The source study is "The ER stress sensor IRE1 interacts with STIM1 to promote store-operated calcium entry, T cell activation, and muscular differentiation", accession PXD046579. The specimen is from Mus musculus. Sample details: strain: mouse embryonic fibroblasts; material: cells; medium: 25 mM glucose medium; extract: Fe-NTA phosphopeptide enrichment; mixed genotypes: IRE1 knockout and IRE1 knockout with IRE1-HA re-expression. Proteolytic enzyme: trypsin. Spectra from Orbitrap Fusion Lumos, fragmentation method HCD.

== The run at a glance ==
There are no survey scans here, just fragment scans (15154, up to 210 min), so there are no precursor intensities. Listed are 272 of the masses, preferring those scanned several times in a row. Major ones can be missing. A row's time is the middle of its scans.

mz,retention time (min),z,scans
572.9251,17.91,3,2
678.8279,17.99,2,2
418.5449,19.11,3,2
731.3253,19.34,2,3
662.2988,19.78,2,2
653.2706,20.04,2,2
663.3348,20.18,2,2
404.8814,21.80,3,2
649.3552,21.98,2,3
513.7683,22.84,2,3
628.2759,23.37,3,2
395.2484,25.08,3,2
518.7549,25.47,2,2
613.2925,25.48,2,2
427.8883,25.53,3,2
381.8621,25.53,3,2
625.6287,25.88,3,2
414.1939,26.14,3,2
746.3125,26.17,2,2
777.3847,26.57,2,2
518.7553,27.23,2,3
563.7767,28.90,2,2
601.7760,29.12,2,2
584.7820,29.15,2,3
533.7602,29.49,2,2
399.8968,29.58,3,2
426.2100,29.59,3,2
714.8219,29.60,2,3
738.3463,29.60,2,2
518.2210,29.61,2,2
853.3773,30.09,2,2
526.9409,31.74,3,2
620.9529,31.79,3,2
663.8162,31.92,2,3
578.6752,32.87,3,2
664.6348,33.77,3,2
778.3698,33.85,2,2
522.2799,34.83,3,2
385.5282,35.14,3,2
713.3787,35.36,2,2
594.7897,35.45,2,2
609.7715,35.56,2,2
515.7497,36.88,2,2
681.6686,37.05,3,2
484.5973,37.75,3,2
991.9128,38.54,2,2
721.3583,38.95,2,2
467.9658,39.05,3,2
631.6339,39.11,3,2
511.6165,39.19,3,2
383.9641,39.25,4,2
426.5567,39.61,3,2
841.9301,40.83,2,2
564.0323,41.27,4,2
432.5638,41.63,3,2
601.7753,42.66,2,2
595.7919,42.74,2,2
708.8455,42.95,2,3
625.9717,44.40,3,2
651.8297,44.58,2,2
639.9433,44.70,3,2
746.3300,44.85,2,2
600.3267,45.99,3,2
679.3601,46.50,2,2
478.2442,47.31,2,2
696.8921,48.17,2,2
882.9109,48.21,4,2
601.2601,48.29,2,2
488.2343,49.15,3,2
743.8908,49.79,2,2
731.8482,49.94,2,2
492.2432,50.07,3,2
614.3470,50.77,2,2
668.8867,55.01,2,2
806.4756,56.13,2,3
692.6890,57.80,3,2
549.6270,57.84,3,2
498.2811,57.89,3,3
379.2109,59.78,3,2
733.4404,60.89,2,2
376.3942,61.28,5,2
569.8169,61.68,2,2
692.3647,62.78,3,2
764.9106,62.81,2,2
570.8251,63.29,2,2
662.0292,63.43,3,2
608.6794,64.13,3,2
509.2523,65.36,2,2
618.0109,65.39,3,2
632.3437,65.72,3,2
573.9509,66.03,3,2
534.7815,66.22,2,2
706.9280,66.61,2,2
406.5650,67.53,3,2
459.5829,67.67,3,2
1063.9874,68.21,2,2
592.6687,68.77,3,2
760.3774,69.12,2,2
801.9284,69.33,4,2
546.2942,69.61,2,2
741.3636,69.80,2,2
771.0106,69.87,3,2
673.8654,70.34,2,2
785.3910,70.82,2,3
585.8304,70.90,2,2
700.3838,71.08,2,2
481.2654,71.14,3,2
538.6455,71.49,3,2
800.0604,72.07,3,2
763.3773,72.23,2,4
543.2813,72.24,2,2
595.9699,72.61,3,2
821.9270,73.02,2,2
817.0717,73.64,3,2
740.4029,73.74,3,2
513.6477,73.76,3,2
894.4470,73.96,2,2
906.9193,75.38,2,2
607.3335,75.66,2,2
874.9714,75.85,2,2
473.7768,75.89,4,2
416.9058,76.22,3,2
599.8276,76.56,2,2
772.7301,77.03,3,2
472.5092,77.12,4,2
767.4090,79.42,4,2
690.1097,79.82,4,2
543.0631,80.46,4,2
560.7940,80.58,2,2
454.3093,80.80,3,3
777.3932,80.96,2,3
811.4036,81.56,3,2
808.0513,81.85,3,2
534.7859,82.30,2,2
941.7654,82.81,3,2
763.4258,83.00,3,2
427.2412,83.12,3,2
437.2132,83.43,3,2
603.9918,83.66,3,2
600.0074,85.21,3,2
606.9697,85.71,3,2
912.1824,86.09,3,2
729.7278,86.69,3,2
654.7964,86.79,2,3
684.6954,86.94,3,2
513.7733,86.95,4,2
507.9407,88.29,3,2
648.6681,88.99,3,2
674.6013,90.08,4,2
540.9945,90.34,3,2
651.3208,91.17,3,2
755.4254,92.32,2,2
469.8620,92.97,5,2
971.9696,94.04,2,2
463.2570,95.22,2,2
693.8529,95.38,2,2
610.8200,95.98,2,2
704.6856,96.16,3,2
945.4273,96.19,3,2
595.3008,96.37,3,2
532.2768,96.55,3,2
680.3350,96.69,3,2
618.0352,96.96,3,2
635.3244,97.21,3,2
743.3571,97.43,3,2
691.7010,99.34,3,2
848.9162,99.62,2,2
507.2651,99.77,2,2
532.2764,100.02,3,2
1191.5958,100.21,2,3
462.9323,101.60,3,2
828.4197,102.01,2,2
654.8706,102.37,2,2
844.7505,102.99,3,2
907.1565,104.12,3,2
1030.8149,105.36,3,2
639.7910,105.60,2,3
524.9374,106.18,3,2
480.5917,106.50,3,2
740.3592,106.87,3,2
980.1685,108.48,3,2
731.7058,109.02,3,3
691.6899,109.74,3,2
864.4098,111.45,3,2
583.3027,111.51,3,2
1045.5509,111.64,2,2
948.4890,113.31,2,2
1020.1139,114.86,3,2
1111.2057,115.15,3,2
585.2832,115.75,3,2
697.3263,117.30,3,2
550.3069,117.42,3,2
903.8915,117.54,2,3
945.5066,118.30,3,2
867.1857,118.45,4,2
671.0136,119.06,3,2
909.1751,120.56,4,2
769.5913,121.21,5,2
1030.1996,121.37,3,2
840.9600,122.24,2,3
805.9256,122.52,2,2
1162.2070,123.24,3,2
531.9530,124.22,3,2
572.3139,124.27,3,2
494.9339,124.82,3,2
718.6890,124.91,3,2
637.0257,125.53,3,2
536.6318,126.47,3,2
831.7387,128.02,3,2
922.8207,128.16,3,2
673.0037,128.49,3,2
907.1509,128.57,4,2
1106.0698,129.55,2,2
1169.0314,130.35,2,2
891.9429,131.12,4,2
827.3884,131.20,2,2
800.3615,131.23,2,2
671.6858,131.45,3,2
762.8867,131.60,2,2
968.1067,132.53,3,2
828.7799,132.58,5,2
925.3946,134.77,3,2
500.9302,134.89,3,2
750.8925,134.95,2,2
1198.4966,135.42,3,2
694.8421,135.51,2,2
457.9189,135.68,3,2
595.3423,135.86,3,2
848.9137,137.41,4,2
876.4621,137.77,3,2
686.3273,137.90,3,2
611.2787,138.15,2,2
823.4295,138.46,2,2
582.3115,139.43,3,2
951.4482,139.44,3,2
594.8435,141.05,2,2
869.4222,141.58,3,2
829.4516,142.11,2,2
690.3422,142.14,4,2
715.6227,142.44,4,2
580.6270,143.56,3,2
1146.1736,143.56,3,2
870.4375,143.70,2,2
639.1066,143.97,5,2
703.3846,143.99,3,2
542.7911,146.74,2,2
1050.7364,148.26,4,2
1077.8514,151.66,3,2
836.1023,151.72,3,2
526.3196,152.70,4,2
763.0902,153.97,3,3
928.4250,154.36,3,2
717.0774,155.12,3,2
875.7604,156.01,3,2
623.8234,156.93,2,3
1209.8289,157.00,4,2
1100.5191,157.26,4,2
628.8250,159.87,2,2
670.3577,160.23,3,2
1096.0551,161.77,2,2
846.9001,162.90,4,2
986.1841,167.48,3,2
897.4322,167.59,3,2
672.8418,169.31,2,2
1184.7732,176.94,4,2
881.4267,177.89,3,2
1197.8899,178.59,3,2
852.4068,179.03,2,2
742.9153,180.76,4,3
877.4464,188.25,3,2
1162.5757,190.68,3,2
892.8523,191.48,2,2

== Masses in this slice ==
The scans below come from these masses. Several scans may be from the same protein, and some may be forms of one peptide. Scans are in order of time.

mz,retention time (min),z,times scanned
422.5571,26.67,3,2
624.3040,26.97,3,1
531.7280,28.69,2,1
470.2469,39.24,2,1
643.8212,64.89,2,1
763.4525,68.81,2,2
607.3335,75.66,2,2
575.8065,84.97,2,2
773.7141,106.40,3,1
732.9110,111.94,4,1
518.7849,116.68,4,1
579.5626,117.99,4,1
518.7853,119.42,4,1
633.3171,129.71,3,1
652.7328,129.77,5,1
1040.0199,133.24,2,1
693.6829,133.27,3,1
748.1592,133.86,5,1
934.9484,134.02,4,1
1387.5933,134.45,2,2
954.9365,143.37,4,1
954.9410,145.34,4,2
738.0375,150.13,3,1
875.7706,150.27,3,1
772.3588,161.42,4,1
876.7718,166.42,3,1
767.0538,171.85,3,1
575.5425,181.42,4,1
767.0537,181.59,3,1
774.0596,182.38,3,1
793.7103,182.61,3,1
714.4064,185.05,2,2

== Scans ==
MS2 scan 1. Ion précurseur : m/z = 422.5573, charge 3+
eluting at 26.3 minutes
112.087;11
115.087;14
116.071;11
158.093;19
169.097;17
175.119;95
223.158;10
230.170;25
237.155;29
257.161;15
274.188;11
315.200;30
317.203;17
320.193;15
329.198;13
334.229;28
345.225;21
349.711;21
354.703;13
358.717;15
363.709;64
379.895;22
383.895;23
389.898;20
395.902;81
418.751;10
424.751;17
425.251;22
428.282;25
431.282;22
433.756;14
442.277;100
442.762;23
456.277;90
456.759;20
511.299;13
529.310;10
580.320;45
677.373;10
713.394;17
Rank 1: [TMT6plex]-SRPS[Phospho]SPAVR
Probability: 0.55
Next best: [TMT6plex]-SRPSS[Phospho]PAVR - 0.40
Same sequence; the site is what is uncertain.
Source protein: Zinc finger Ran-binding domain-containing protein 2 (Zranb2, Q9R020)
Fragment assignments for the first candidate: 112.087 is imm(R-NH3) | 158.093 is y1-NH3 | 169.097 is int(PA) | 175.119 is y1 | 230.170 is tag ion | 237.155 is b2 2+ | 257.161 is y2-NH3 | 274.188 is y2 | 317.203 is b1 | 320.193 is b4-H3PO4 2+ | 345.225 is y3 | 363.709 is b5-H3PO4 2+ | 389.898 is precursor-H3PO4 3+ | 425.251 is y4-NH3 | 442.277 is y4 | 456.277 is b2-NH3 | 511.299 is y5-H2O | 529.310 is y5

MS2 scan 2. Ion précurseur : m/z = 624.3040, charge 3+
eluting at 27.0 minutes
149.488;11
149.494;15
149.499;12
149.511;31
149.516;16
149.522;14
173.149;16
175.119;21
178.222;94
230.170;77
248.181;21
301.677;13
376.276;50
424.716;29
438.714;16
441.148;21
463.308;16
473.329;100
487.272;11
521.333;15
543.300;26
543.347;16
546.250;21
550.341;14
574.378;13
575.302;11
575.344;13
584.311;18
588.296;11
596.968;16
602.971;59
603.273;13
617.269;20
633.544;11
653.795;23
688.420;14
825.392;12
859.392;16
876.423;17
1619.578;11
Rank 1: [TMT6plex]-RSEC[Carbamidomethyl]NM[Oxidation]C[Carbamidomethyl]NTPK[TMT6plex]
Probability: 0.99
Next best: none in contention
Source protein: Zinc finger Ran-binding domain-containing protein 2 (Zranb2, Q9R020)
Fragment assignments: 230.170 is tag ion | 301.677 is b3 2+ | 376.276 is y1 | 438.714 is b5 2+ | 473.329 is y2 | 574.378 is y3 | 602.971 is precursor-CH4SO 3+ | 688.420 is y4 | 859.392 is b5-NH3 | 876.423 is b5

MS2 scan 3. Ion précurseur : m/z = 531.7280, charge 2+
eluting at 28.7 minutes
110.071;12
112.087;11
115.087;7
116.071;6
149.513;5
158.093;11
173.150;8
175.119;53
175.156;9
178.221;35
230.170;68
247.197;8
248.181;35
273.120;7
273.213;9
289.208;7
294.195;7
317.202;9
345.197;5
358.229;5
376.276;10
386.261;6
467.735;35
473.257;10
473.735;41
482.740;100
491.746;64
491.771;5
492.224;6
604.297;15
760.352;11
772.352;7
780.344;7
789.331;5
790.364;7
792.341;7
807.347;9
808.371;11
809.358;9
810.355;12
Rank 1: [TMT6plex]-SSS[Phospho]MADR
Probability: 0.55
Next best: [TMT6plex]-SS[Phospho]SMADR - 0.35
Same sequence; the site is what is uncertain.
Source protein: BAG family molecular chaperone regulator 2 (Bag2, Q91YN9)
Fragment assignments for the first candidate: 112.087 is imm(R-NH3) | 158.093 is y1-NH3 | 175.119 is y1 | 230.170 is tag ion | 273.120 is y2-NH3 | 289.208 is a1 | 317.202 is b1 | 473.257 is b3-H3PO4 | 482.740 is precursor-H3PO4 2+ | 492.224 is y4 | 604.297 is b4-H3PO4 | 790.364 is b6-H3PO4

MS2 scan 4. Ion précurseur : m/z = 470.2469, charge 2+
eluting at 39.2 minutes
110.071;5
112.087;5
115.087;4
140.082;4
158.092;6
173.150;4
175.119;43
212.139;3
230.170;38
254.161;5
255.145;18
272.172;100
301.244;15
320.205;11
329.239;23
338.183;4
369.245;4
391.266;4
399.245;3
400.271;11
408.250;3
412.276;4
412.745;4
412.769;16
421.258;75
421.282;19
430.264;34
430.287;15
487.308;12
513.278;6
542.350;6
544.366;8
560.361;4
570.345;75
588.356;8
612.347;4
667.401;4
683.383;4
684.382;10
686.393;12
Rank 1: not identified

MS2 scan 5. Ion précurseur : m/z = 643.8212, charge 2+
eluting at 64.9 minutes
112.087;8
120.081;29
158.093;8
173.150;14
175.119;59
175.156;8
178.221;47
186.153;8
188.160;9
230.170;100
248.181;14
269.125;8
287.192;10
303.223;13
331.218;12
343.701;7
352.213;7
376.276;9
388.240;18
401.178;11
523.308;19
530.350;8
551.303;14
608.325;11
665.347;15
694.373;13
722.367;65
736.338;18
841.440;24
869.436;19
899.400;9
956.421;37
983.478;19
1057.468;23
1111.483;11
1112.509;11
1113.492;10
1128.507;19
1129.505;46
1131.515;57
Rank 1: [TMT6plex]-TGYGGGFNER
Probability: 0.99
Next best: none in contention
Source protein: Zinc finger Ran-binding domain-containing protein 2 (Zranb2, Q9R020)
Fragment assignments: 112.087 is imm(R-NH3) | 120.081 is imm(F) | 158.093 is y1-NH3 | 175.119 is y1 | 230.170 is tag ion | 303.223 is a1 | 331.218 is b1 | 388.240 is b2 | 401.178 is y3-NH3 | 523.308 is a3 | 551.303 is b3 | 608.325 is b4 | 665.347 is b5 | 694.373 is a6 | 722.367 is b6 | 736.338 is y7 | 841.440 is a7 | 869.436 is b7 | 899.400 is y8 | 956.421 is y9 | 983.478 is b8

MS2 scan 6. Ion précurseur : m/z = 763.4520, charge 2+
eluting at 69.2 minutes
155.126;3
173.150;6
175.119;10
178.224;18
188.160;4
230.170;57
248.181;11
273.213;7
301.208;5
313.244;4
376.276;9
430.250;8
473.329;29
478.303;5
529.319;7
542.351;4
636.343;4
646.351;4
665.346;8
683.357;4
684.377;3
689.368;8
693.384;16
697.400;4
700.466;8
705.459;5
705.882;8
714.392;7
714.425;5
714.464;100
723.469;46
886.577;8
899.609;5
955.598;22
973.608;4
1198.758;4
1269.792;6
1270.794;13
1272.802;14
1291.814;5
Rank 1: [TMT6plex]-AEVK[TMT6plex]S[Phospho]PK[TMT6plex]
Probability: 0.99
Next best: none in contention
Source protein: AHNAK nucleoprotein (Ahnak, E9Q616)
Fragment assignments: 230.170 is tag ion | 273.213 is a1 | 301.208 is b1 | 376.276 is y1 | 430.250 is b2 | 473.329 is y2 | 478.303 is b5-H3PO4 2+ | 529.319 is b3 | 542.351 is y3-H3PO4 | 714.464 is precursor-H3PO4 2+ | 886.577 is b4 | 899.609 is y4-H3PO4 | 955.598 is b5-H3PO4

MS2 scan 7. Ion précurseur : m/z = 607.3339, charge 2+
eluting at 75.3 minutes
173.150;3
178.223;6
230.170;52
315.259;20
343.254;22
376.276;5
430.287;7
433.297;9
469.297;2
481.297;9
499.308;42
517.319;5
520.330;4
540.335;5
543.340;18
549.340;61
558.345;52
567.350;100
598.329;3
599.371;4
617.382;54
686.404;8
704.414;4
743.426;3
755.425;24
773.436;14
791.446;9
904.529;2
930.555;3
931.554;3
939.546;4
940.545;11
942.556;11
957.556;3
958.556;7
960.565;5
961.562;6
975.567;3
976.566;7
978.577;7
Rank 1: [TMT6plex]-ISS[Phospho]PSGK[TMT6plex]
Probability: 0.95
Next best: none in contention
Source protein: AHNAK nucleoprotein (Ahnak, E9Q616)
Fragment assignments: 230.170 is tag ion | 315.259 is a1 | 343.254 is b1 | 376.276 is y1 | 430.287 is b2 | 433.297 is y2 | 499.308 is b3-H3PO4 | 520.330 is y3 | 558.345 is precursor-H3PO4 2+ | 598.329 is precursor-H2O 2+ | 599.371 is y4-H2O | 617.382 is y4 | 686.404 is y5-H3PO4 | 773.436 is y6-H3PO4

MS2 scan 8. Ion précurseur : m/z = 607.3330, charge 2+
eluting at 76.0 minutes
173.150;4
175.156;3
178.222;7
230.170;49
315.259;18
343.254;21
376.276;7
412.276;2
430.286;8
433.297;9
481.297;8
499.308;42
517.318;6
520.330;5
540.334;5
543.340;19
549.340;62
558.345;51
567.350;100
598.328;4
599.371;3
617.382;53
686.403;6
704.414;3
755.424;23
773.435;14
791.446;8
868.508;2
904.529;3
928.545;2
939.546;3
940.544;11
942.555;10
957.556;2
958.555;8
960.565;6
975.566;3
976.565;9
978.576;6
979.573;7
Same precursor as scan 7. The peaks in common include scan 7's b1, b2, y1, y2, y3 and y4.
Rank 1: [TMT6plex]-ISS[Phospho]PSGK[TMT6plex]
Probability: 0.95
Next best: none in contention
Source protein: AHNAK nucleoprotein (Ahnak, E9Q616)
Fragment assignments: 230.170 is tag ion | 315.259 is a1 | 343.254 is b1 | 376.276 is y1 | 412.276 is b2-H2O | 430.286 is b2 | 433.297 is y2 | 499.308 is b3-H3PO4 | 520.330 is y3 | 558.345 is precursor-H3PO4 2+ | 598.328 is precursor-H2O 2+ | 599.371 is y4-H2O | 617.382 is y4 | 686.403 is y5-H3PO4 | 773.435 is y6-H3PO4

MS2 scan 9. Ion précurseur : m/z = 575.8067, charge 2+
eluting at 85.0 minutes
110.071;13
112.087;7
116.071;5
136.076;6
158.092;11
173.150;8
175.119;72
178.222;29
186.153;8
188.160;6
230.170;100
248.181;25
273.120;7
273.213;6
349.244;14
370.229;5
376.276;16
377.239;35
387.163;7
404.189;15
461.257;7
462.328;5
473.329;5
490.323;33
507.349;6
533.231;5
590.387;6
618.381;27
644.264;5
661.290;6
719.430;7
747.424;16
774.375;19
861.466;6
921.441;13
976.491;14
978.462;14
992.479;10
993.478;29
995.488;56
Rank 1: [TMT6plex]-FLQENDR
Probability: 0.99
Next best: none in contention
Source protein: Nucleolar complex protein 2 homolog (Noc2l, Q9WV70)
Fragment assignments: 112.087 is imm(R-NH3) | 158.092 is y1-NH3 | 175.119 is y1 | 230.170 is tag ion | 273.120 is y2-NH3 | 349.244 is a1 | 377.239 is b1 | 387.163 is y3-NH3 | 404.189 is y3 | 462.328 is a2 | 490.323 is b2 | 533.231 is y4 | 590.387 is a3 | 618.381 is b3 | 644.264 is y5-NH3 | 661.290 is y5 | 719.430 is a4 | 747.424 is b4 | 774.375 is y6 | 861.466 is b5 | 976.491 is b6

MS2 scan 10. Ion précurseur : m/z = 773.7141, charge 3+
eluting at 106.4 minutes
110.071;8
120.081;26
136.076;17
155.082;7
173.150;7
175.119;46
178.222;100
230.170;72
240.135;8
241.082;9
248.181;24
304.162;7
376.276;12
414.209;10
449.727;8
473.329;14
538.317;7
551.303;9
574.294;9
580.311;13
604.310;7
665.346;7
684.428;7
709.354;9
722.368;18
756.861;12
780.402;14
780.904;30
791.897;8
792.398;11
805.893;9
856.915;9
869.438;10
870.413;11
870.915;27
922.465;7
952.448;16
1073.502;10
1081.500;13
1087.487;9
Against scan 5, the neutral mass is about 1032.49 Da heavier. The peaks in common include scan 5's b3, b5, b6, b7 and y1.
Rank 1: [TMT6plex]-TGYGGGFNERENVEYIER
Probability: 0.99
Next best: none in contention
Source protein: Zinc finger Ran-binding domain-containing protein 2 (Zranb2, Q9R020)
Fragment assignments: 120.081 is imm(F) | 136.076 is imm(Y) | 175.119 is y1 | 230.170 is tag ion | 304.162 is y2 | 551.303 is b3 | 580.311 is y4 | 604.310 is y9 2+ | 665.346 is b5 | 709.354 is y5 | 722.368 is b6 | 805.893 is b13 2+ | 869.438 is b7 | 870.413 is b14 2+ | 922.465 is y7

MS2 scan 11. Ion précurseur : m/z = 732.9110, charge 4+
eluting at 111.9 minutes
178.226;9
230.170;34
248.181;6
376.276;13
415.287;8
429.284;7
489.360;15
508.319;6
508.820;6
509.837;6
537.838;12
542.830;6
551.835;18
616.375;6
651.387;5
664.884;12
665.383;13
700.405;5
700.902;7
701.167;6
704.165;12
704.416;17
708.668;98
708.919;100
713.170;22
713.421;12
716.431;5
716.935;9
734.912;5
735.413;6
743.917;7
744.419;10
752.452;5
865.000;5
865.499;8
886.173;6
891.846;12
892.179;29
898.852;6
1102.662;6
Rank 1: [TMT6plex]-GK[TMT6plex]GGVTGSPEASISGS[Phospho]K[TMT6plex]GDLK[TMT6plex]
Probability: 0.55
Next best: [TMT6plex]-GK[TMT6plex]GGVTGSPEASIS[Phospho]GSK[TMT6plex]GDLK[TMT6plex] - 0.40
Same sequence; the site is what is uncertain.
Source protein: AHNAK nucleoprotein (Ahnak, E9Q616)
Fragment assignments for the first candidate: 230.170 is tag ion | 376.276 is y1 | 429.284 is b5 2+ | 489.360 is y2 | 508.319 is b7 2+ | 508.820 is b7 2+ iso1 | 509.837 is y5 2+ | 542.830 is b8-H2O 2+ | 551.835 is b8 2+ | 616.375 is y8-H3PO4 2+ | 664.884 is b10 2+ | 665.383 is b10 2+ iso1 | 700.405 is b11 2+ | 700.902 is b11 2+ iso1 | 716.431 is y10-H3PO4 2+ | 734.912 is b12-H2O 2+ | 735.413 is b12-H2O 2+ iso1 | 743.917 is b12 2+ | 744.419 is b12 2+ iso1 | 865.000 is y13-H3PO4 2+ | 865.499 is y13-H3PO4 2+ iso1 | 1102.662 is b8

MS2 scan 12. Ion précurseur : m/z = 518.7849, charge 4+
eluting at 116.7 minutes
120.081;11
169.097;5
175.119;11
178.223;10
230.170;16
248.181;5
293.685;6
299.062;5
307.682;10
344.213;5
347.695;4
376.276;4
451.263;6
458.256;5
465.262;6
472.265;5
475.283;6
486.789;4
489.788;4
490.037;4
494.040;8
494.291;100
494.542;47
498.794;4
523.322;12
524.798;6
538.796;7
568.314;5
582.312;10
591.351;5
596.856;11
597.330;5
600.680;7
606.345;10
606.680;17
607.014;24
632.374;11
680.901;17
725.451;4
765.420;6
Rank 1: [TMT6plex]-NNRPAFFSPS[Phospho]LK[TMT6plex]R
Probability: 0.70
Next best: [TMT6plex]-NNRPAFFS[Phospho]PSLK[TMT6plex]R - 0.30
Same sequence; the site is what is uncertain.
Source protein: Uncharacterized protein KIAA0930 homolog (Q3UE31)
Fragment assignments for the first candidate: 120.081 is imm(F) | 169.097 is int(PA) | 175.119 is y1 | 230.170 is tag ion | 307.682 is b3 2+ | 344.213 is b1 | 347.695 is b4-NH3 2+ | 458.256 is b2 | 465.262 is b6 2+ | 472.265 is int(RPAF) | 494.291 is precursor-H3PO4 4+ | 494.542 is precursor-H3PO4 4+ iso1 | 523.322 is y7-H3PO4 2+ | 538.796 is b7 2+ | 582.312 is b8 2+ | 596.856 is y8-H3PO4 2+ | 597.330 is b3-NH3 | 632.374 is y9-H3PO4 2+ | 680.901 is y10-H3PO4 2+ | 765.420 is b5-NH3

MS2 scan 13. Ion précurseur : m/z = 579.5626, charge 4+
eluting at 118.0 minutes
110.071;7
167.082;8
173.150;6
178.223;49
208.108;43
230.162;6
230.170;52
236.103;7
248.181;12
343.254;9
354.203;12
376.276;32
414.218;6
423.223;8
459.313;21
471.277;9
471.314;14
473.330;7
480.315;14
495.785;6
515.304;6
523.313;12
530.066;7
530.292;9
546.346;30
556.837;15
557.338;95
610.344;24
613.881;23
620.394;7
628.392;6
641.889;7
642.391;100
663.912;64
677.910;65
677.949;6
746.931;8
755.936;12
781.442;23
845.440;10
Rank 1: [TMT6plex]-GPSLK[TMT6plex]GDLGASS[Phospho]PSM[Oxidation]K[TMT6plex]
Probability: 0.80
Next best: [TMT6plex]-GPSLK[TMT6plex]GDLGAS[Phospho]SPSM[Oxidation]K[TMT6plex] - 0.20
Same sequence; the site is what is uncertain.
Source protein: AHNAK nucleoprotein (Ahnak, E9Q616)
Fragment assignments for the first candidate: 230.170 is tag ion | 354.203 is y4 2+ | 376.276 is y1 | 459.313 is y2-CH4SO | 471.277 is b3 | 471.314 is b5 2+ | 523.313 is y2 | 546.346 is y3-CH4SO | 557.338 is b7 2+ | 610.344 is y3 | 613.881 is b8 2+ | 642.391 is b9 2+ | 677.910 is b10 2+ | 755.936 is b12-H3PO4 2+

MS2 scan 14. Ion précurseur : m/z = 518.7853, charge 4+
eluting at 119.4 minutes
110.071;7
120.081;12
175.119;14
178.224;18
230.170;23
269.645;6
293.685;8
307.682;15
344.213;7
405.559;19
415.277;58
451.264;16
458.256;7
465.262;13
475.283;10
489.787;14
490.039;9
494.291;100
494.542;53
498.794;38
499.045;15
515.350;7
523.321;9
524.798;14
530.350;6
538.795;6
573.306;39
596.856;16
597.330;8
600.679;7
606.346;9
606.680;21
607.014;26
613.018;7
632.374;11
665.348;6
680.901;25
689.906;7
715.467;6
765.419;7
Rank 1: [TMT6plex]-NNRPAFFS[Phospho]PSLK[TMT6plex]R
Probability: 0.99
Next best: none in contention
Source protein: Uncharacterized protein KIAA0930 homolog (Q3UE31)
Fragment assignments: 120.081 is imm(F) | 175.119 is y1 | 230.170 is tag ion | 307.682 is b3 2+ | 344.213 is b1 | 415.277 is y5 2+ | 458.256 is b2 | 465.262 is b6 2+ | 494.291 is precursor-H3PO4 4+ | 494.542 is precursor-H3PO4 4+ iso1 | 515.350 is y2-NH3 | 523.321 is y7-H3PO4 2+ | 538.795 is b7 2+ | 573.306 is b8-H3PO4 2+ | 596.856 is y8-H3PO4 2+ | 597.330 is b3-NH3 | 632.374 is y9-H3PO4 2+ | 665.348 is b10-H3PO4 2+ | 680.901 is y10-H3PO4 2+ | 715.467 is y4-NH3 | 765.419 is b5-NH3

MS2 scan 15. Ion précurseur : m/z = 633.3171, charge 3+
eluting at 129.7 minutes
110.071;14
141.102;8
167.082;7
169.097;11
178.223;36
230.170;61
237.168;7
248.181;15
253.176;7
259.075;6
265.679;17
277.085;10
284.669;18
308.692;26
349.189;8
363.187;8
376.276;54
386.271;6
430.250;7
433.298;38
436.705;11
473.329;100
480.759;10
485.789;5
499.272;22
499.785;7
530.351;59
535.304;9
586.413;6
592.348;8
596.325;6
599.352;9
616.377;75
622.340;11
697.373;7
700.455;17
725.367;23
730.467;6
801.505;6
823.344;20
Rank 1: [TMT6plex]-AES[Phospho]PEM[Oxidation]EVNLPK[TMT6plex]
Probability: 0.99
Next best: none in contention
Source protein: AHNAK nucleoprotein (Ahnak, E9Q616)
Fragment assignments: 230.170 is tag ion | 237.168 is y2 2+ | 376.276 is y1 | 430.250 is b2 | 473.329 is y2 | 499.272 is b3-H3PO4 | 586.413 is y3 | 596.325 is b4-H3PO4 | 700.455 is y4 | 725.367 is b5-H3PO4 | 823.344 is b5

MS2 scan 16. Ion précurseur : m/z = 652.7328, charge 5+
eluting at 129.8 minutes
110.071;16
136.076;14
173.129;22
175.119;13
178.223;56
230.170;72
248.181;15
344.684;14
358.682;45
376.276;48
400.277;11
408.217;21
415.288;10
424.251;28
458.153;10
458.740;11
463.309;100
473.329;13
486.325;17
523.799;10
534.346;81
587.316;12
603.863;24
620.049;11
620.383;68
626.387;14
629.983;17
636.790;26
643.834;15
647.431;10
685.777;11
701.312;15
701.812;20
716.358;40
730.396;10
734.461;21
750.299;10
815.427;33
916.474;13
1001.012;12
Rank 1: [TMT6plex]-GHYEVTGS[Phospho]DDEAGK[TMT6plex]LQGSGVSLASK[TMT6plex]
Probability: 0.98
Next best: none in contention
Source protein: AHNAK nucleoprotein (Ahnak, E9Q616)
Fragment assignments: 110.071 is imm(H) | 136.076 is imm(Y) | 230.170 is tag ion | 358.682 is b4 2+ | 376.276 is y1 | 408.217 is b5 2+ | 415.288 is int(GK[TMT6plex]) | 424.251 is b2 | 458.740 is b6 2+ | 463.309 is y2 | 486.325 is int(AGK[TMT6plex]) | 534.346 is y3 | 587.316 is b3 | 636.790 is b10-H3PO4 2+ | 647.431 is y4 | 685.777 is b10 2+ | 701.312 is b11-H3PO4 2+ | 701.812 is b11-H3PO4 2+ iso1 | 716.358 is b4 | 734.461 is y5 | 750.299 is b11 2+ | 815.427 is b5 | 916.474 is b6

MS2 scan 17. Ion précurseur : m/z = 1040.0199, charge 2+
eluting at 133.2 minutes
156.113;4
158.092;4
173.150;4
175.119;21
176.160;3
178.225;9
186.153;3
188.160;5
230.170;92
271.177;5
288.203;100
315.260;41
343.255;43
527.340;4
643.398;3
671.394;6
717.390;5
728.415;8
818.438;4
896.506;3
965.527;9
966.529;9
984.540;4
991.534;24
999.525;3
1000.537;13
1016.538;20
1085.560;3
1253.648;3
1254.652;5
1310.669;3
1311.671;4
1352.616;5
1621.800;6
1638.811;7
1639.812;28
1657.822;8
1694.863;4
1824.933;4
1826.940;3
Rank 1: [TMT6plex]-LPSGSGPAS[Phospho]PTTGSAVDIR
Probability: 0.99
Next best: none in contention
Source protein: AHNAK nucleoprotein (Ahnak, E9Q616)
Fragment assignments: 158.092 is y1-NH3 | 175.119 is y1 | 230.170 is tag ion | 271.177 is y2-NH3 | 288.203 is y2 | 315.260 is a1 | 343.255 is b1 | 527.340 is b3 | 643.398 is a5 | 671.394 is b5 | 717.390 is y7 | 728.415 is b6 | 818.438 is y8 | 896.506 is b8 | 965.527 is b9-H3PO4 | 966.529 is b9-H3PO4 iso1 | 1016.538 is y10 | 1085.560 is y11-H3PO4 | 1253.648 is y13-H3PO4 | 1254.652 is y13-H3PO4 iso1 | 1310.669 is y14-H3PO4 | 1311.671 is y14-H3PO4 iso1 | 1638.811 is y18-H3PO4

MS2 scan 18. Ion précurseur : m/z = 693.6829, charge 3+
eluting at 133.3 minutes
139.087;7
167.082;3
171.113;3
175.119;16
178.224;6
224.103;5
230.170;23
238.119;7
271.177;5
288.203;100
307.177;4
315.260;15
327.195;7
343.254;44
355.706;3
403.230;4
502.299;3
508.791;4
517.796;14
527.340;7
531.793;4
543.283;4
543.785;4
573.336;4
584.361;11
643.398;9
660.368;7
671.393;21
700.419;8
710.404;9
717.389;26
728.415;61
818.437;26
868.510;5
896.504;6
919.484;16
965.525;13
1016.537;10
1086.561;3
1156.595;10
Same neutral mass as scan 17, in a different charge state and at about the same time. Recurring here: scan 17's b5, b6, b8, y1, y2, y7, y8 and y10.
Rank 1: [TMT6plex]-LPSGSGPAS[Phospho]PTTGSAVDIR
Probability: 0.99
Next best: none in contention
Source protein: AHNAK nucleoprotein (Ahnak, E9Q616)
Fragment assignments: 171.113 is int(AV) | 175.119 is y1 | 230.170 is tag ion | 271.177 is y2-NH3 | 288.203 is y2 | 315.260 is a1 | 343.254 is b1 | 403.230 is y3 | 502.299 is y4 | 527.340 is b3 | 543.283 is y11-H3PO4 2+ | 543.785 is y11-H3PO4 2+ iso1 | 573.336 is y5 | 584.361 is b4 | 643.398 is a5 | 660.368 is y6 | 671.393 is b5 | 700.419 is a6 | 710.404 is b6-H2O | 717.389 is y7 | 728.415 is b6 | 818.437 is y8 | 868.510 is a8 | 896.504 is b8 | 919.484 is y9 | 965.525 is b9-H3PO4 | 1016.537 is y10 | 1156.595 is y12-H3PO4

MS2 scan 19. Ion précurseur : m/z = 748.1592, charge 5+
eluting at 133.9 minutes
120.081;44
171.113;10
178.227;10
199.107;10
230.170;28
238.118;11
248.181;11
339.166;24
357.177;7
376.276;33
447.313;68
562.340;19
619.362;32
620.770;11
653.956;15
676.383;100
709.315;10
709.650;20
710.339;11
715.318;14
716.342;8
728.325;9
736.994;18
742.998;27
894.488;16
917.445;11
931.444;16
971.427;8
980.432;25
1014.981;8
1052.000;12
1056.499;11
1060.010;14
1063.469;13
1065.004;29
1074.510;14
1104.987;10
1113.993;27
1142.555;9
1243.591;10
Rank 1: [TMT6plex]-HRSNSFS[Phospho]DEREFSAPSTPTGTLEFAGGDAK[TMT6plex]
Probability: 0.35
Next best: [TMT6plex]-HRSNS[Phospho]FSDEREFSAPSTPTGTLEFAGGDAK[TMT6plex] - 0.35; [TMT6plex]-HRS[Phospho]NSFSDEREFSAPSTPTGTLEFAGGDAK[TMT6plex] - 0.20
Same sequence; the site is what is uncertain.
Source protein: AHNAK nucleoprotein (Ahnak, E9Q616)
Fragment assignments for the first candidate: 120.081 is imm(F) | 171.113 is int(TP-CO) | 199.107 is int(TP) | 230.170 is tag ion | 357.177 is int(APST) | 376.276 is y1 | 447.313 is y2 | 562.340 is y3 | 619.362 is y4 | 620.770 is b8 2+ | 653.956 is b14 3+ | 676.383 is y5 | 715.318 is b16 3+ | 894.488 is y7 | 931.444 is b14-H3PO4 2+ | 971.427 is b14-H2O 2+ | 980.432 is b14 2+ | 1063.469 is b16-H2O 2+ | 1113.993 is b17-H2O 2+ | 1142.555 is b8-H3PO4

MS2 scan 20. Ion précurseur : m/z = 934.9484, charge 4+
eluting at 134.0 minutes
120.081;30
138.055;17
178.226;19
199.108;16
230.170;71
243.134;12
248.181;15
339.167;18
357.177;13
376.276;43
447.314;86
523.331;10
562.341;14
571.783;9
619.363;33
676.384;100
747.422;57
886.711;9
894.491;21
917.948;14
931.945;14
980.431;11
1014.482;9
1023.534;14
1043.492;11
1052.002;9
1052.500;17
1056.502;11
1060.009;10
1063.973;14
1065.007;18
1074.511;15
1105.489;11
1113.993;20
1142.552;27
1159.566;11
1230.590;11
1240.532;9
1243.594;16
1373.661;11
Rank 1: [TMT6plex]-HRSNS[Phospho]FSDEREFSAPSTPTGTLEFAGGDAK[TMT6plex]
Probability: 0.35
Next best: [TMT6plex]-HRSNSFS[Phospho]DEREFSAPSTPTGTLEFAGGDAK[TMT6plex] - 0.25; [TMT6plex]-HRS[Phospho]NSFSDEREFSAPSTPTGTLEFAGGDAK[TMT6plex] - 0.25
Same sequence; the site is what is uncertain.
Source protein: AHNAK nucleoprotein (Ahnak, E9Q616)
Fragment assignments for the first candidate: 120.081 is imm(F) | 199.108 is int(TP) | 230.170 is tag ion | 243.134 is int(LE) | 357.177 is int(APST) | 376.276 is y1 | 447.314 is y2 | 523.331 is b2 | 562.341 is y3 | 571.783 is b8-H3PO4 2+ | 619.363 is y4 | 676.384 is y5 | 747.422 is y6 | 894.491 is y7 | 980.431 is b14 2+ | 1023.534 is y8 | 1063.973 is b16-NH3 2+ | 1113.993 is b17-H2O 2+ | 1142.552 is b8-H3PO4 | 1240.532 is b8

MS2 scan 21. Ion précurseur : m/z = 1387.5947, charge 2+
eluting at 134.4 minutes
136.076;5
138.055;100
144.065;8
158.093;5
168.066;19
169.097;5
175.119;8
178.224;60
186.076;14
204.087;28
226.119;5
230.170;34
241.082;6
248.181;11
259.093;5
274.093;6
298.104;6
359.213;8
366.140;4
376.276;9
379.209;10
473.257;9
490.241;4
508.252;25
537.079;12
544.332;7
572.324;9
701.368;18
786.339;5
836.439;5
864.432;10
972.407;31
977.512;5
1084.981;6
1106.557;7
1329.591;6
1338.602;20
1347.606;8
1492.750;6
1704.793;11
Rank 1: [TMT6plex]-ENVEYIEREES[Phospho]DGEYDEFGR
Probability: 0.90
Next best: none in contention
Source protein: Zinc finger Ran-binding domain-containing protein 2 (Zranb2, Q9R020)
Fragment assignments: 136.076 is imm(Y) | 158.093 is y1-NH3 | 175.119 is y1 | 230.170 is tag ion | 359.213 is b1 | 379.209 is y3 | 473.257 is b2 | 490.241 is y4-H2O | 508.252 is y4 | 544.332 is a3 | 572.324 is b3 | 701.368 is b4 | 786.339 is y6 | 836.439 is a5 | 864.432 is b5 | 972.407 is y8 | 977.512 is b6 | 1084.981 is b16-H3PO4 2+ | 1106.557 is b7 | 1338.602 is precursor-H3PO4 2+ | 1704.793 is b12-H3PO4

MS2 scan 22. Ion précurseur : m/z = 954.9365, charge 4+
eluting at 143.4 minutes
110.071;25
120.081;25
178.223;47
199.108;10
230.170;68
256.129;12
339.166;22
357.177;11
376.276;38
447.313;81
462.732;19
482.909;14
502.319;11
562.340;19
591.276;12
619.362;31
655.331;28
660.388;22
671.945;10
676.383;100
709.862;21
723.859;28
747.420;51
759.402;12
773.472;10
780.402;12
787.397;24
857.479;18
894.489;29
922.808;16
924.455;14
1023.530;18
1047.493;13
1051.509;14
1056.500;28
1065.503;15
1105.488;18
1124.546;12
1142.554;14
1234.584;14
Rank 1: [TMT6plex]-HRSNSFS[Phospho]DEREFSAPST[Phospho]PTGTLEFAGGDAK[TMT6plex]
Probability: 0.10
Next best: [TMT6plex]-HRSNS[Phospho]FSDEREFSAPST[Phospho]PTGTLEFAGGDAK[TMT6plex] - 0.10; [TMT6plex]-HRS[Phospho]NSFSDEREFSAPST[Phospho]PTGTLEFAGGDAK[TMT6plex] - 0.05; [TMT6plex]-HRSNSFS[Phospho]DEREFS[Phospho]APSTPTGTLEFAGGDAK[TMT6plex] - 0.05
Same sequence; the site is what is uncertain.
Source protein: AHNAK nucleoprotein (Ahnak, E9Q616), if the peptide is right
Fragment assignments for the first candidate: 110.071 is imm(H) | 120.081 is imm(F) | 199.108 is int(PT) | 230.170 is tag ion | 256.129 is int(SAP) | 357.177 is int(PTGT) | 376.276 is y1 | 447.313 is y2 | 562.340 is y3 | 619.362 is y4 | 676.383 is y5 | 747.420 is y6 | 894.489 is y7 | 1023.530 is y8 | 1142.554 is b8-H3PO4

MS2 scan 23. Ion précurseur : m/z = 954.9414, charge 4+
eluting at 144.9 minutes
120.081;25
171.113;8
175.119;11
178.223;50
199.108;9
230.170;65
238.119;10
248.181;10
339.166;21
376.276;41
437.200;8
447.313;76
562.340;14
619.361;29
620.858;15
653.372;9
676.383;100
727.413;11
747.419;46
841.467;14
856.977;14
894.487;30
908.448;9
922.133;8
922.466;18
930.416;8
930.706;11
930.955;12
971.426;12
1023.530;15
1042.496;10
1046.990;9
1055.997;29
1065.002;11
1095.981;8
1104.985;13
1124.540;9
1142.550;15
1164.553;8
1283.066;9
Rank 1: [TMT6plex]-HRS[Phospho]NS[Phospho]FSDEREFSAPSTPTGTLEFAGGDAK[TMT6plex]
Probability: 0.30
Next best: [TMT6plex]-HRSNSFS[Phospho]DEREFS[Phospho]APSTPTGTLEFAGGDAK[TMT6plex] - 0.15; [TMT6plex]-HRSNS[Phospho]FSDEREFS[Phospho]APSTPTGTLEFAGGDAK[TMT6plex] - 0.10; [TMT6plex]-HRS[Phospho]NSFSDEREFS[Phospho]APSTPTGTLEFAGGDAK[TMT6plex] - 0.10
Same sequence; the site is what is uncertain.
Source protein: AHNAK nucleoprotein (Ahnak, E9Q616), if the peptide is right
Fragment assignments for the first candidate: 120.081 is imm(F) | 171.113 is int(TP-CO) | 199.108 is int(TP) | 230.170 is tag ion | 376.276 is y1 | 437.200 is b5-H3PO4 2+ | 447.313 is y2 | 562.340 is y3 | 619.361 is y4 | 676.383 is y5 | 747.419 is y6 | 894.487 is y7 | 971.426 is b14-H3PO4 2+ | 1023.530 is y8

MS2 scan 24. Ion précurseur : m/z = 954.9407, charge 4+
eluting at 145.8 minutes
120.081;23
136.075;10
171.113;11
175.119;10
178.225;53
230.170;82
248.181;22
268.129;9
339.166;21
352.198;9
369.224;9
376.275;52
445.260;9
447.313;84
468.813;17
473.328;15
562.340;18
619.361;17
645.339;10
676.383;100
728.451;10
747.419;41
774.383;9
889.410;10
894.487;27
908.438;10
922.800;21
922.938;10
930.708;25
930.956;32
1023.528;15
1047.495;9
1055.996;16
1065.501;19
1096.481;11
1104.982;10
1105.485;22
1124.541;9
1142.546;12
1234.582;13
Rank 1: [TMT6plex]-HRSNSFS[Phospho]DEREFSAPST[Phospho]PTGTLEFAGGDAK[TMT6plex]
Probability: 0.10
Next best: [TMT6plex]-HRSNS[Phospho]FSDEREFSAPST[Phospho]PTGTLEFAGGDAK[TMT6plex] - 0.05; [TMT6plex]-HRS[Phospho]NSFSDEREFSAPST[Phospho]PTGTLEFAGGDAK[TMT6plex] - 0.05; [TMT6plex]-HRSNSFS[Phospho]DEREFS[Phospho]APSTPTGTLEFAGGDAK[TMT6plex] - 0.05
Same sequence; the site is what is uncertain.
Source protein: AHNAK nucleoprotein (Ahnak, E9Q616), if the peptide is right
Fragment assignments for the first candidate: 120.081 is imm(F) | 230.170 is tag ion | 376.275 is y1 | 447.313 is y2 | 562.340 is y3 | 619.361 is y4 | 676.383 is y5 | 747.419 is y6 | 894.487 is y7 | 1023.528 is y8 | 1142.546 is b8-H3PO4

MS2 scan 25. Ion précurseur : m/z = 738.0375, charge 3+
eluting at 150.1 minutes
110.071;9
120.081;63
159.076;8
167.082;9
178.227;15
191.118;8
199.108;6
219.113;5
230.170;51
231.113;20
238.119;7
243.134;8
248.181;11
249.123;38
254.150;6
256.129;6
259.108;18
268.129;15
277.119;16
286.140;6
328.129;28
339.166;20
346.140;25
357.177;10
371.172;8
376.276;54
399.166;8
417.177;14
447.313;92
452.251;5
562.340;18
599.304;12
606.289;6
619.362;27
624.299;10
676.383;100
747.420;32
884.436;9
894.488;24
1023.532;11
Rank 1: EFSAPSTPTGTLEFAGGDAK[TMT6plex]
Probability: 0.90
Next best: none in contention
Source protein: AHNAK nucleoprotein (Ahnak, E9Q616)
Fragment assignments: 120.081 is imm(F) | 159.076 is int(SA) | 191.118 is int(FA-CO) | 199.108 is int(TP) | 219.113 is int(FA) | 230.170 is tag ion | 238.119 is int(SAP-H2O) | 243.134 is int(LE) | 249.123 is a2 | 256.129 is int(SAP) | 259.108 is b2-H2O | 268.129 is int(PST-H2O) | 277.119 is b2 | 286.140 is int(PST) | 346.140 is b3-H2O | 357.177 is int(APST) | 376.276 is y1 | 417.177 is b4-H2O | 447.313 is y2 | 562.340 is y3 | 599.304 is int(PTGTLE) | 619.362 is y4 | 676.383 is y5 | 747.420 is y6 | 894.488 is y7 | 1023.532 is y8

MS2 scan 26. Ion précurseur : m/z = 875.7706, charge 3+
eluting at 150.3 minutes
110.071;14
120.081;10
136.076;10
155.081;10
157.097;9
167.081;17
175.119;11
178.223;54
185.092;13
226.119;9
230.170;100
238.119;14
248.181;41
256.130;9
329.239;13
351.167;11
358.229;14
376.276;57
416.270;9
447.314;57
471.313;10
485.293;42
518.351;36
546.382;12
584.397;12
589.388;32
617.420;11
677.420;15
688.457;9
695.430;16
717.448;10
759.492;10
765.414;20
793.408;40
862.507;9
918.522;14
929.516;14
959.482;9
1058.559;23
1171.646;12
Rank 1: [TMT6plex]-VSS[Phospho]PLPSPSAMSDAANSQAAAK[TMT6plex]
Probability: 0.90
Next best: none in contention
Source protein: Transcriptional repressor p66-beta (Gatad2b, Q8VHR5)
Fragment assignments: 230.170 is tag ion | 238.119 is int(PSA-H2O) | 256.130 is int(PSA) | 329.239 is b1 | 376.276 is y1 | 416.270 is b2 | 447.314 is y2 | 485.293 is b3-H3PO4 | 518.351 is y3 | 589.388 is y4 | 695.430 is b5-H3PO4 | 717.448 is y5 | 765.414 is a5 | 793.408 is b5 | 918.522 is y7 | 959.482 is b7-H2O

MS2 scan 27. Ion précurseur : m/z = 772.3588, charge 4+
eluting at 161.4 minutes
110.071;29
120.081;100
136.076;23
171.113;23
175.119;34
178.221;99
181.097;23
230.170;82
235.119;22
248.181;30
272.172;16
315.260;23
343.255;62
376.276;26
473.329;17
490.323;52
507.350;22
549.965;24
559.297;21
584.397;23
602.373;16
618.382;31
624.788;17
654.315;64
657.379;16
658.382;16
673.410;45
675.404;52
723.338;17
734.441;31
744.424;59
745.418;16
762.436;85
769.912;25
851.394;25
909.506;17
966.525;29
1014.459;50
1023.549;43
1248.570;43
Rank 1: [TMT6plex]-IFQGSFGGPTLYENPHYQS[Phospho]PNMHR
Probability: 0.99
Next best: none in contention
Source protein: Ribosome biogenesis protein BRX1 homolog (Brix1, Q9DCA5)
Fragment assignments: 110.071 is imm(H) | 120.081 is imm(F) | 136.076 is imm(Y) | 175.119 is y1 | 230.170 is tag ion | 235.119 is int(PH) | 315.260 is a1 | 343.255 is b1 | 490.323 is b2 | 618.382 is b3 | 624.788 is y10-H3PO4 2+ | 654.315 is y5 | 658.382 is b4-NH3 | 675.404 is b4 | 723.338 is y6-H3PO4 | 734.441 is a5 | 744.424 is b5-H2O | 762.436 is b5 | 851.394 is y7-H3PO4 | 909.506 is b6 | 966.525 is b7 | 1014.459 is y8-H3PO4 | 1023.549 is b8 | 1248.570 is y10-H3PO4

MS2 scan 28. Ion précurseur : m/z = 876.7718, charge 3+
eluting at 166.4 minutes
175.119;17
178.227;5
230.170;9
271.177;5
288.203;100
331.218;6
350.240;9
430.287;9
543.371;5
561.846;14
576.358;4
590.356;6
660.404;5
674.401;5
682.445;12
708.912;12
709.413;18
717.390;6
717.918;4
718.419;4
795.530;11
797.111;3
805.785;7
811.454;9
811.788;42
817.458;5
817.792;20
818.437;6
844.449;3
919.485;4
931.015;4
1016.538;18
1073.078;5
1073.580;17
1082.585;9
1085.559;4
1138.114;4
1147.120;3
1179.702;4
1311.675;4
Relative to scan 18, this peptide measures about 549.27 Da heavier. Recurring here: that scan's y1, y2, y7, y8, y9 and y10.
Rank 1: [TMT6plex]-TVIRLPSGS[Phospho]GPAS[Phospho]PTTGSAVDIR
Probability: 0.65
Next best: [TMT6plex]-TVIRLPS[Phospho]GSGPAS[Phospho]PTTGSAVDIR - 0.35
Same sequence; the site is what is uncertain.
Source protein: AHNAK nucleoprotein (Ahnak, E9Q616)
Fragment assignments for the first candidate: 175.119 is y1 | 230.170 is tag ion | 271.177 is y2-NH3 | 288.203 is y2 | 331.218 is b1 | 350.240 is b4 2+ | 430.287 is b2 | 543.371 is b3 | 561.846 is b9-H3PO4 2+ | 590.356 is b10-H3PO4 2+ | 674.401 is b12-H3PO4 2+ | 682.445 is b4-NH3 | 717.390 is y7 | 795.530 is b5-NH3 | 818.437 is y8 | 919.485 is y9 | 1016.538 is y10 | 1085.559 is y11-H3PO4 | 1179.702 is b10-H3PO4

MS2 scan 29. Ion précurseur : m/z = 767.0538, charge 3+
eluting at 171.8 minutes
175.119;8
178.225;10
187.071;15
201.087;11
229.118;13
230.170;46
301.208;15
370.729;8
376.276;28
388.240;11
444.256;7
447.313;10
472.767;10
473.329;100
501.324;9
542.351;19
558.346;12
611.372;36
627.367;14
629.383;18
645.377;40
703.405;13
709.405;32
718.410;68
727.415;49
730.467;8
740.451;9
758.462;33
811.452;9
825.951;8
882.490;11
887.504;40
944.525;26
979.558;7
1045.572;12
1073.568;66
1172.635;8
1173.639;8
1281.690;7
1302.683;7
Rank 1: [TMT6plex]-ASLGSLEGEVEAEASS[Phospho]PK[TMT6plex]
Probability: 0.95
Next best: none in contention
Source protein: AHNAK nucleoprotein (Ahnak, E9Q616)
Fragment assignments: 187.071 is int(EG) | 201.087 is int(EA) | 229.118 is int(EV) | 230.170 is tag ion | 301.208 is b1 | 376.276 is y1 | 388.240 is b2 | 473.329 is y2 | 501.324 is b3 | 542.351 is y3-H3PO4 | 558.346 is b4 | 627.367 is b5-H2O | 629.383 is y4-H3PO4 | 645.377 is b5 | 730.467 is a6 | 740.451 is b6-H2O | 758.462 is b6 | 887.504 is b7 | 944.525 is b8 | 1045.572 is a9 | 1073.568 is b9 | 1172.635 is b10 | 1173.639 is b10 iso1

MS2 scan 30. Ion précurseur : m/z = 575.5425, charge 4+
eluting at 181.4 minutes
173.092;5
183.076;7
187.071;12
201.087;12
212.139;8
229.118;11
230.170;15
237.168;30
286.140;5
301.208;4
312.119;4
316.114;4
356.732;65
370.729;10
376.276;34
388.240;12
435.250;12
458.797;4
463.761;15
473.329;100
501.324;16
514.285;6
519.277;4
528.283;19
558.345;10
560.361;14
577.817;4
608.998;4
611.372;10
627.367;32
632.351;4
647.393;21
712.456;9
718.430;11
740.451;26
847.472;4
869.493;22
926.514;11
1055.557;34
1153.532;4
The same neutral mass as scan 29, at another charge, but 10 min later. A modification may sit on another residue here, which would move the fragments between the two sites. Shared peaks include that scan's b1, b2, b3, b4, y1 and y2.
Rank 1: [TMT6plex]-ASLGS[Phospho]LEGEVEAEASSPK[TMT6plex]
Probability: 0.99
Next best: none in contention
Source protein: AHNAK nucleoprotein (Ahnak, E9Q616)
Fragment assignments: 173.092 is int(EA-CO) | 183.076 is int(EA-H2O) | 187.071 is int(EG) | 201.087 is int(EA) | 229.118 is int(EV) | 230.170 is tag ion | 237.168 is y2 2+ | 286.140 is int(GEV) | 301.208 is b1 | 316.114 is int(EGE) | 376.276 is y1 | 388.240 is b2 | 473.329 is y2 | 501.324 is b3 | 558.345 is b4 | 560.361 is y3 | 627.367 is b5-H3PO4 | 647.393 is y4 | 718.430 is y5 | 740.451 is b6-H3PO4 | 847.472 is y6 | 869.493 is b7-H3PO4 | 926.514 is b8-H3PO4 | 1055.557 is b9-H3PO4 | 1153.532 is b9

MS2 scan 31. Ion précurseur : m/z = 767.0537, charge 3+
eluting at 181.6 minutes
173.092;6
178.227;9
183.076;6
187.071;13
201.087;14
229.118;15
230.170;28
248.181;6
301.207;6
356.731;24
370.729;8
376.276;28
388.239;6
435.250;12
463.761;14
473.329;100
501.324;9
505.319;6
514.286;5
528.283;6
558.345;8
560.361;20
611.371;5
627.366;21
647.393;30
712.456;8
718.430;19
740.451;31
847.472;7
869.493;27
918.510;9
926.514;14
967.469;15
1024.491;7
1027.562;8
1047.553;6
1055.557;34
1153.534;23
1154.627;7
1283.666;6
Same precursor as scan 29, but 10 min later. A modification may sit on another residue here, which would move the fragments between the two sites. The peaks in common include scan 29's b1, b2, b3, b4, y1 and y2.
Rank 1: [TMT6plex]-ASLGS[Phospho]LEGEVEAEASSPK[TMT6plex]
Probability: 0.99
Next best: none in contention
Source protein: AHNAK nucleoprotein (Ahnak, E9Q616)
Fragment assignments: 173.092 is int(EA-CO) | 183.076 is int(EA-H2O) | 187.071 is int(EG) | 201.087 is int(EA) | 229.118 is int(EV) | 230.170 is tag ion | 301.207 is b1 | 376.276 is y1 | 388.239 is b2 | 473.329 is y2 | 501.324 is b3 | 558.345 is b4 | 560.361 is y3 | 627.366 is b5-H3PO4 | 647.393 is y4 | 718.430 is y5 | 740.451 is b6-H3PO4 | 847.472 is y6 | 869.493 is b7-H3PO4 | 918.510 is y7 | 926.514 is b8-H3PO4 | 967.469 is b7 | 1024.491 is b8 | 1047.553 is y8 | 1055.557 is b9-H3PO4 | 1153.534 is b9 | 1154.627 is b10-H3PO4 | 1283.666 is b11-H3PO4

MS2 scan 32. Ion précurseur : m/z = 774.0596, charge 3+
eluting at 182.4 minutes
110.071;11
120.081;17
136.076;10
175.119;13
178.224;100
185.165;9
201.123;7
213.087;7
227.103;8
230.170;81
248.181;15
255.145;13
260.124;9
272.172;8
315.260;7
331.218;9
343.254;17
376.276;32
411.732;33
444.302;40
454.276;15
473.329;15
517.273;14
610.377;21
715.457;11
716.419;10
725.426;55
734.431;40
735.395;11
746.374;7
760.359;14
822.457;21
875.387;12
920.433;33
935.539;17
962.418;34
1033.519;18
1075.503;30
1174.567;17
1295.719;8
Rank 1: [TMT6plex]-LTPS[Phospho]PDIIVLSDNEASSPR
Probability: 0.99
Next best: none in contention
Source protein: Transcriptional repressor p66-beta (Gatad2b, Q8VHR5)
Fragment assignments: 175.119 is y1 | 230.170 is tag ion | 255.145 is y2-NH3 | 272.172 is y2 | 315.260 is a1 | 343.254 is b1 | 444.302 is b2 | 517.273 is y5 | 610.377 is b4-H3PO4 | 760.359 is y7 | 822.457 is b6-H3PO4 | 875.387 is y8 | 920.433 is b6 | 935.539 is b7-H3PO4 | 962.418 is y9 | 1033.519 is b7 | 1075.503 is y10 | 1174.567 is y11

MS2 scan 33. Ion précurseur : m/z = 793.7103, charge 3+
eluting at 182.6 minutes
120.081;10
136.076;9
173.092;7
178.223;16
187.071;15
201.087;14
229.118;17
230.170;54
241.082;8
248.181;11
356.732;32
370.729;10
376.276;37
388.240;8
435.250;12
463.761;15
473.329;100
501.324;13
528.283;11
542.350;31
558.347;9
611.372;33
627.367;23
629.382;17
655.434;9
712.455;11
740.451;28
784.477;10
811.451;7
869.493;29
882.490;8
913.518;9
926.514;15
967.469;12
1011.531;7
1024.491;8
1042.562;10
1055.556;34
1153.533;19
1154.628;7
Compared with scan 30, the neutral mass is about 79.97 Da heavier. Recurring here: scan 30's b2, b3, b4, b9, y1 and y2.
Rank 1: [TMT6plex]-ASLGS[Phospho]LEGEVEAEASS[Phospho]PK[TMT6plex]
Probability: 0.95
Next best: none in contention
Source protein: AHNAK nucleoprotein (Ahnak, E9Q616)
Fragment assignments: 173.092 is int(EA-CO) | 187.071 is int(EG) | 201.087 is int(EA) | 229.118 is int(EV) | 230.170 is tag ion | 376.276 is y1 | 388.240 is b2 | 473.329 is y2 | 501.324 is b3 | 542.350 is y3-H3PO4 | 558.347 is b4 | 627.367 is b5-H3PO4 | 629.382 is y4-H3PO4 | 740.451 is b6-H3PO4 | 869.493 is b7-H3PO4 | 926.514 is b8-H3PO4 | 967.469 is b7 | 1024.491 is b8 | 1055.556 is b9-H3PO4 | 1153.533 is b9 | 1154.628 is b10-H3PO4

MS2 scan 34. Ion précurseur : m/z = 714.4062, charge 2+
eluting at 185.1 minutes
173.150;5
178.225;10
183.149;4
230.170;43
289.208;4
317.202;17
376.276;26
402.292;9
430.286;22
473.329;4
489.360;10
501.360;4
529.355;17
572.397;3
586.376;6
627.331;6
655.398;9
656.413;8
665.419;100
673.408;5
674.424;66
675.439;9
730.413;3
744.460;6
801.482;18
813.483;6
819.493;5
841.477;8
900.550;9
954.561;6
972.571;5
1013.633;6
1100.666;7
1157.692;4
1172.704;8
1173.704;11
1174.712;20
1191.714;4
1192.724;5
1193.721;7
Rank 1: [TMT6plex]-SLVGS[Phospho]WLK[TMT6plex]
Probability: 0.99
Next best: none in contention
Source protein: Uncharacterized protein KIAA0930 homolog (Q3UE31)
Fragment assignments: 230.170 is tag ion | 289.208 is a1 | 317.202 is b1 | 376.276 is y1 | 402.292 is a2 | 430.286 is b2 | 489.360 is y2 | 501.360 is a3 | 529.355 is b3 | 586.376 is b4 | 655.398 is b5-H3PO4 | 665.419 is precursor-H3PO4 2+ | 675.439 is y3 | 744.460 is y4-H3PO4 | 801.482 is y5-H3PO4 | 841.477 is b6-H3PO4 | 900.550 is y6-H3PO4 | 954.561 is b7-H3PO4 | 1013.633 is y7-H3PO4

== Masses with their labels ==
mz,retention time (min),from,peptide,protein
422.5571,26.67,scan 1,[TMT6plex]-SRPS[Phospho]SPAVR (site uncertain),Zranb2
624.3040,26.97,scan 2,[TMT6plex]-RSEC[Carbamidomethyl]NM[Oxidation]C[Carbamidomethyl]NTPK[TMT6plex],Zranb2
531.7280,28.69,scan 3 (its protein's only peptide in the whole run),[TMT6plex]-SSS[Phospho]MADR (site uncertain),Bag2 (rests on one peptide)
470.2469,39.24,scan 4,no label,-
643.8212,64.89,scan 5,[TMT6plex]-TGYGGGFNER,Zranb2
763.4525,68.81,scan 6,[TMT6plex]-AEVK[TMT6plex]S[Phospho]PK[TMT6plex],Ahnak
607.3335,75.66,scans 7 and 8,[TMT6plex]-ISS[Phospho]PSGK[TMT6plex],Ahnak
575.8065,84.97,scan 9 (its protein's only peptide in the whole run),[TMT6plex]-FLQENDR,Noc2l (rests on one peptide)
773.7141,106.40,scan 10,[TMT6plex]-TGYGGGFNERENVEYIER,Zranb2
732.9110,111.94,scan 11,[TMT6plex]-GK[TMT6plex]GGVTGSPEASISGS[Phospho]K[TMT6plex]GDLK[TMT6plex] (site uncertain),Ahnak
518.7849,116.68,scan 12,[TMT6plex]-NNRPAFFSPS[Phospho]LK[TMT6plex]R (site uncertain),Uncharacterized protein KIAA0930 homolog (Q3UE31)
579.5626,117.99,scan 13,[TMT6plex]-GPSLK[TMT6plex]GDLGASS[Phospho]PSM[Oxidation]K[TMT6plex] (site uncertain),Ahnak
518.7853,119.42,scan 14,[TMT6plex]-NNRPAFFS[Phospho]PSLK[TMT6plex]R,Uncharacterized protein KIAA0930 homolog (Q3UE31)
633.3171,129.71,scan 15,[TMT6plex]-AES[Phospho]PEM[Oxidation]EVNLPK[TMT6plex],Ahnak
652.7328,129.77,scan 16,[TMT6plex]-GHYEVTGS[Phospho]DDEAGK[TMT6plex]LQGSGVSLASK[TMT6plex],Ahnak
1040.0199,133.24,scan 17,[TMT6plex]-LPSGSGPAS[Phospho]PTTGSAVDIR,Ahnak
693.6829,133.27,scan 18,[TMT6plex]-LPSGSGPAS[Phospho]PTTGSAVDIR,Ahnak
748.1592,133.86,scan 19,[TMT6plex]-HRSNSFS[Phospho]DEREFSAPSTPTGTLEFAGGDAK[TMT6plex] (site uncertain),Ahnak
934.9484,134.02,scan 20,[TMT6plex]-HRSNS[Phospho]FSDEREFSAPSTPTGTLEFAGGDAK[TMT6plex] (site uncertain),Ahnak
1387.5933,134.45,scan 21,[TMT6plex]-ENVEYIEREES[Phospho]DGEYDEFGR,Zranb2
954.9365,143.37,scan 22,[TMT6plex]-HRSNSFS[Phospho]DEREFSAPST[Phospho]PTGTLEFAGGDAK[TMT6plex] (only a guess),"Ahnak, if the peptide is right"
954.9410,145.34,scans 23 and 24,[TMT6plex]-HRS[Phospho]NS[Phospho]FSDEREFSAPSTPTGTLEFAGGDAK[TMT6plex] (only a guess),"Ahnak, if the peptide is right"
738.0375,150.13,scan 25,EFSAPSTPTGTLEFAGGDAK[TMT6plex],Ahnak
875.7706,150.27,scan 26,[TMT6plex]-VSS[Phospho]PLPSPSAMSDAANSQAAAK[TMT6plex],Gatad2b
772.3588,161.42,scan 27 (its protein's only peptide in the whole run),[TMT6plex]-IFQGSFGGPTLYENPHYQS[Phospho]PNMHR,Brix1 (rests on one peptide)
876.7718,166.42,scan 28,[TMT6plex]-TVIRLPSGS[Phospho]GPAS[Phospho]PTTGSAVDIR (site uncertain),Ahnak
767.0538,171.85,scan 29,[TMT6plex]-ASLGSLEGEVEAEASS[Phospho]PK[TMT6plex],Ahnak
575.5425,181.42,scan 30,[TMT6plex]-ASLGS[Phospho]LEGEVEAEASSPK[TMT6plex],Ahnak
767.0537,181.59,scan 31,[TMT6plex]-ASLGS[Phospho]LEGEVEAEASSPK[TMT6plex],Ahnak
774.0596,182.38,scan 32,[TMT6plex]-LTPS[Phospho]PDIIVLSDNEASSPR,Gatad2b
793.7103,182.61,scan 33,[TMT6plex]-ASLGS[Phospho]LEGEVEAEASS[Phospho]PK[TMT6plex],Ahnak
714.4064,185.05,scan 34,[TMT6plex]-SLVGS[Phospho]WLK[TMT6plex],Uncharacterized protein KIAA0930 homolog (Q3UE31)

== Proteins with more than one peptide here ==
- Scans 1, 2, 5, 10 and 21: 5 peptides of Zinc finger Ran-binding domain-containing protein 2 (Zranb2, Q9R020). These scans cover residues 82-92, 100-129 and 290-298 of its 330 residues.
- Scans 6, 7, 8, 11, 13, 15, 16, 17, 18, 19, 20, 25, 28, 29, 30, 31 and 33: 11 peptides of AHNAK nucleoprotein (Ahnak, E9Q616). These scans cover residues 205-227, 563-569, 891-902, 4853-4859, 5088-5103, 5497-5517, 5521-5538, 5551-5580 and 5600-5624 of its 5656 residues. Scans 22, 23 and 24 may belong here too.
- Scans 12, 14 and 34: 2 peptides of Uncharacterized protein KIAA0930 homolog (Q3UE31). These scans cover residues 297-309 and 358-365 of its 404 residues.
- Scans 26 and 32: 2 peptides of Transcriptional repressor p66-beta (Gatad2b, Q8VHR5). These scans cover residues 120-138 and 333-354 of its 594 residues.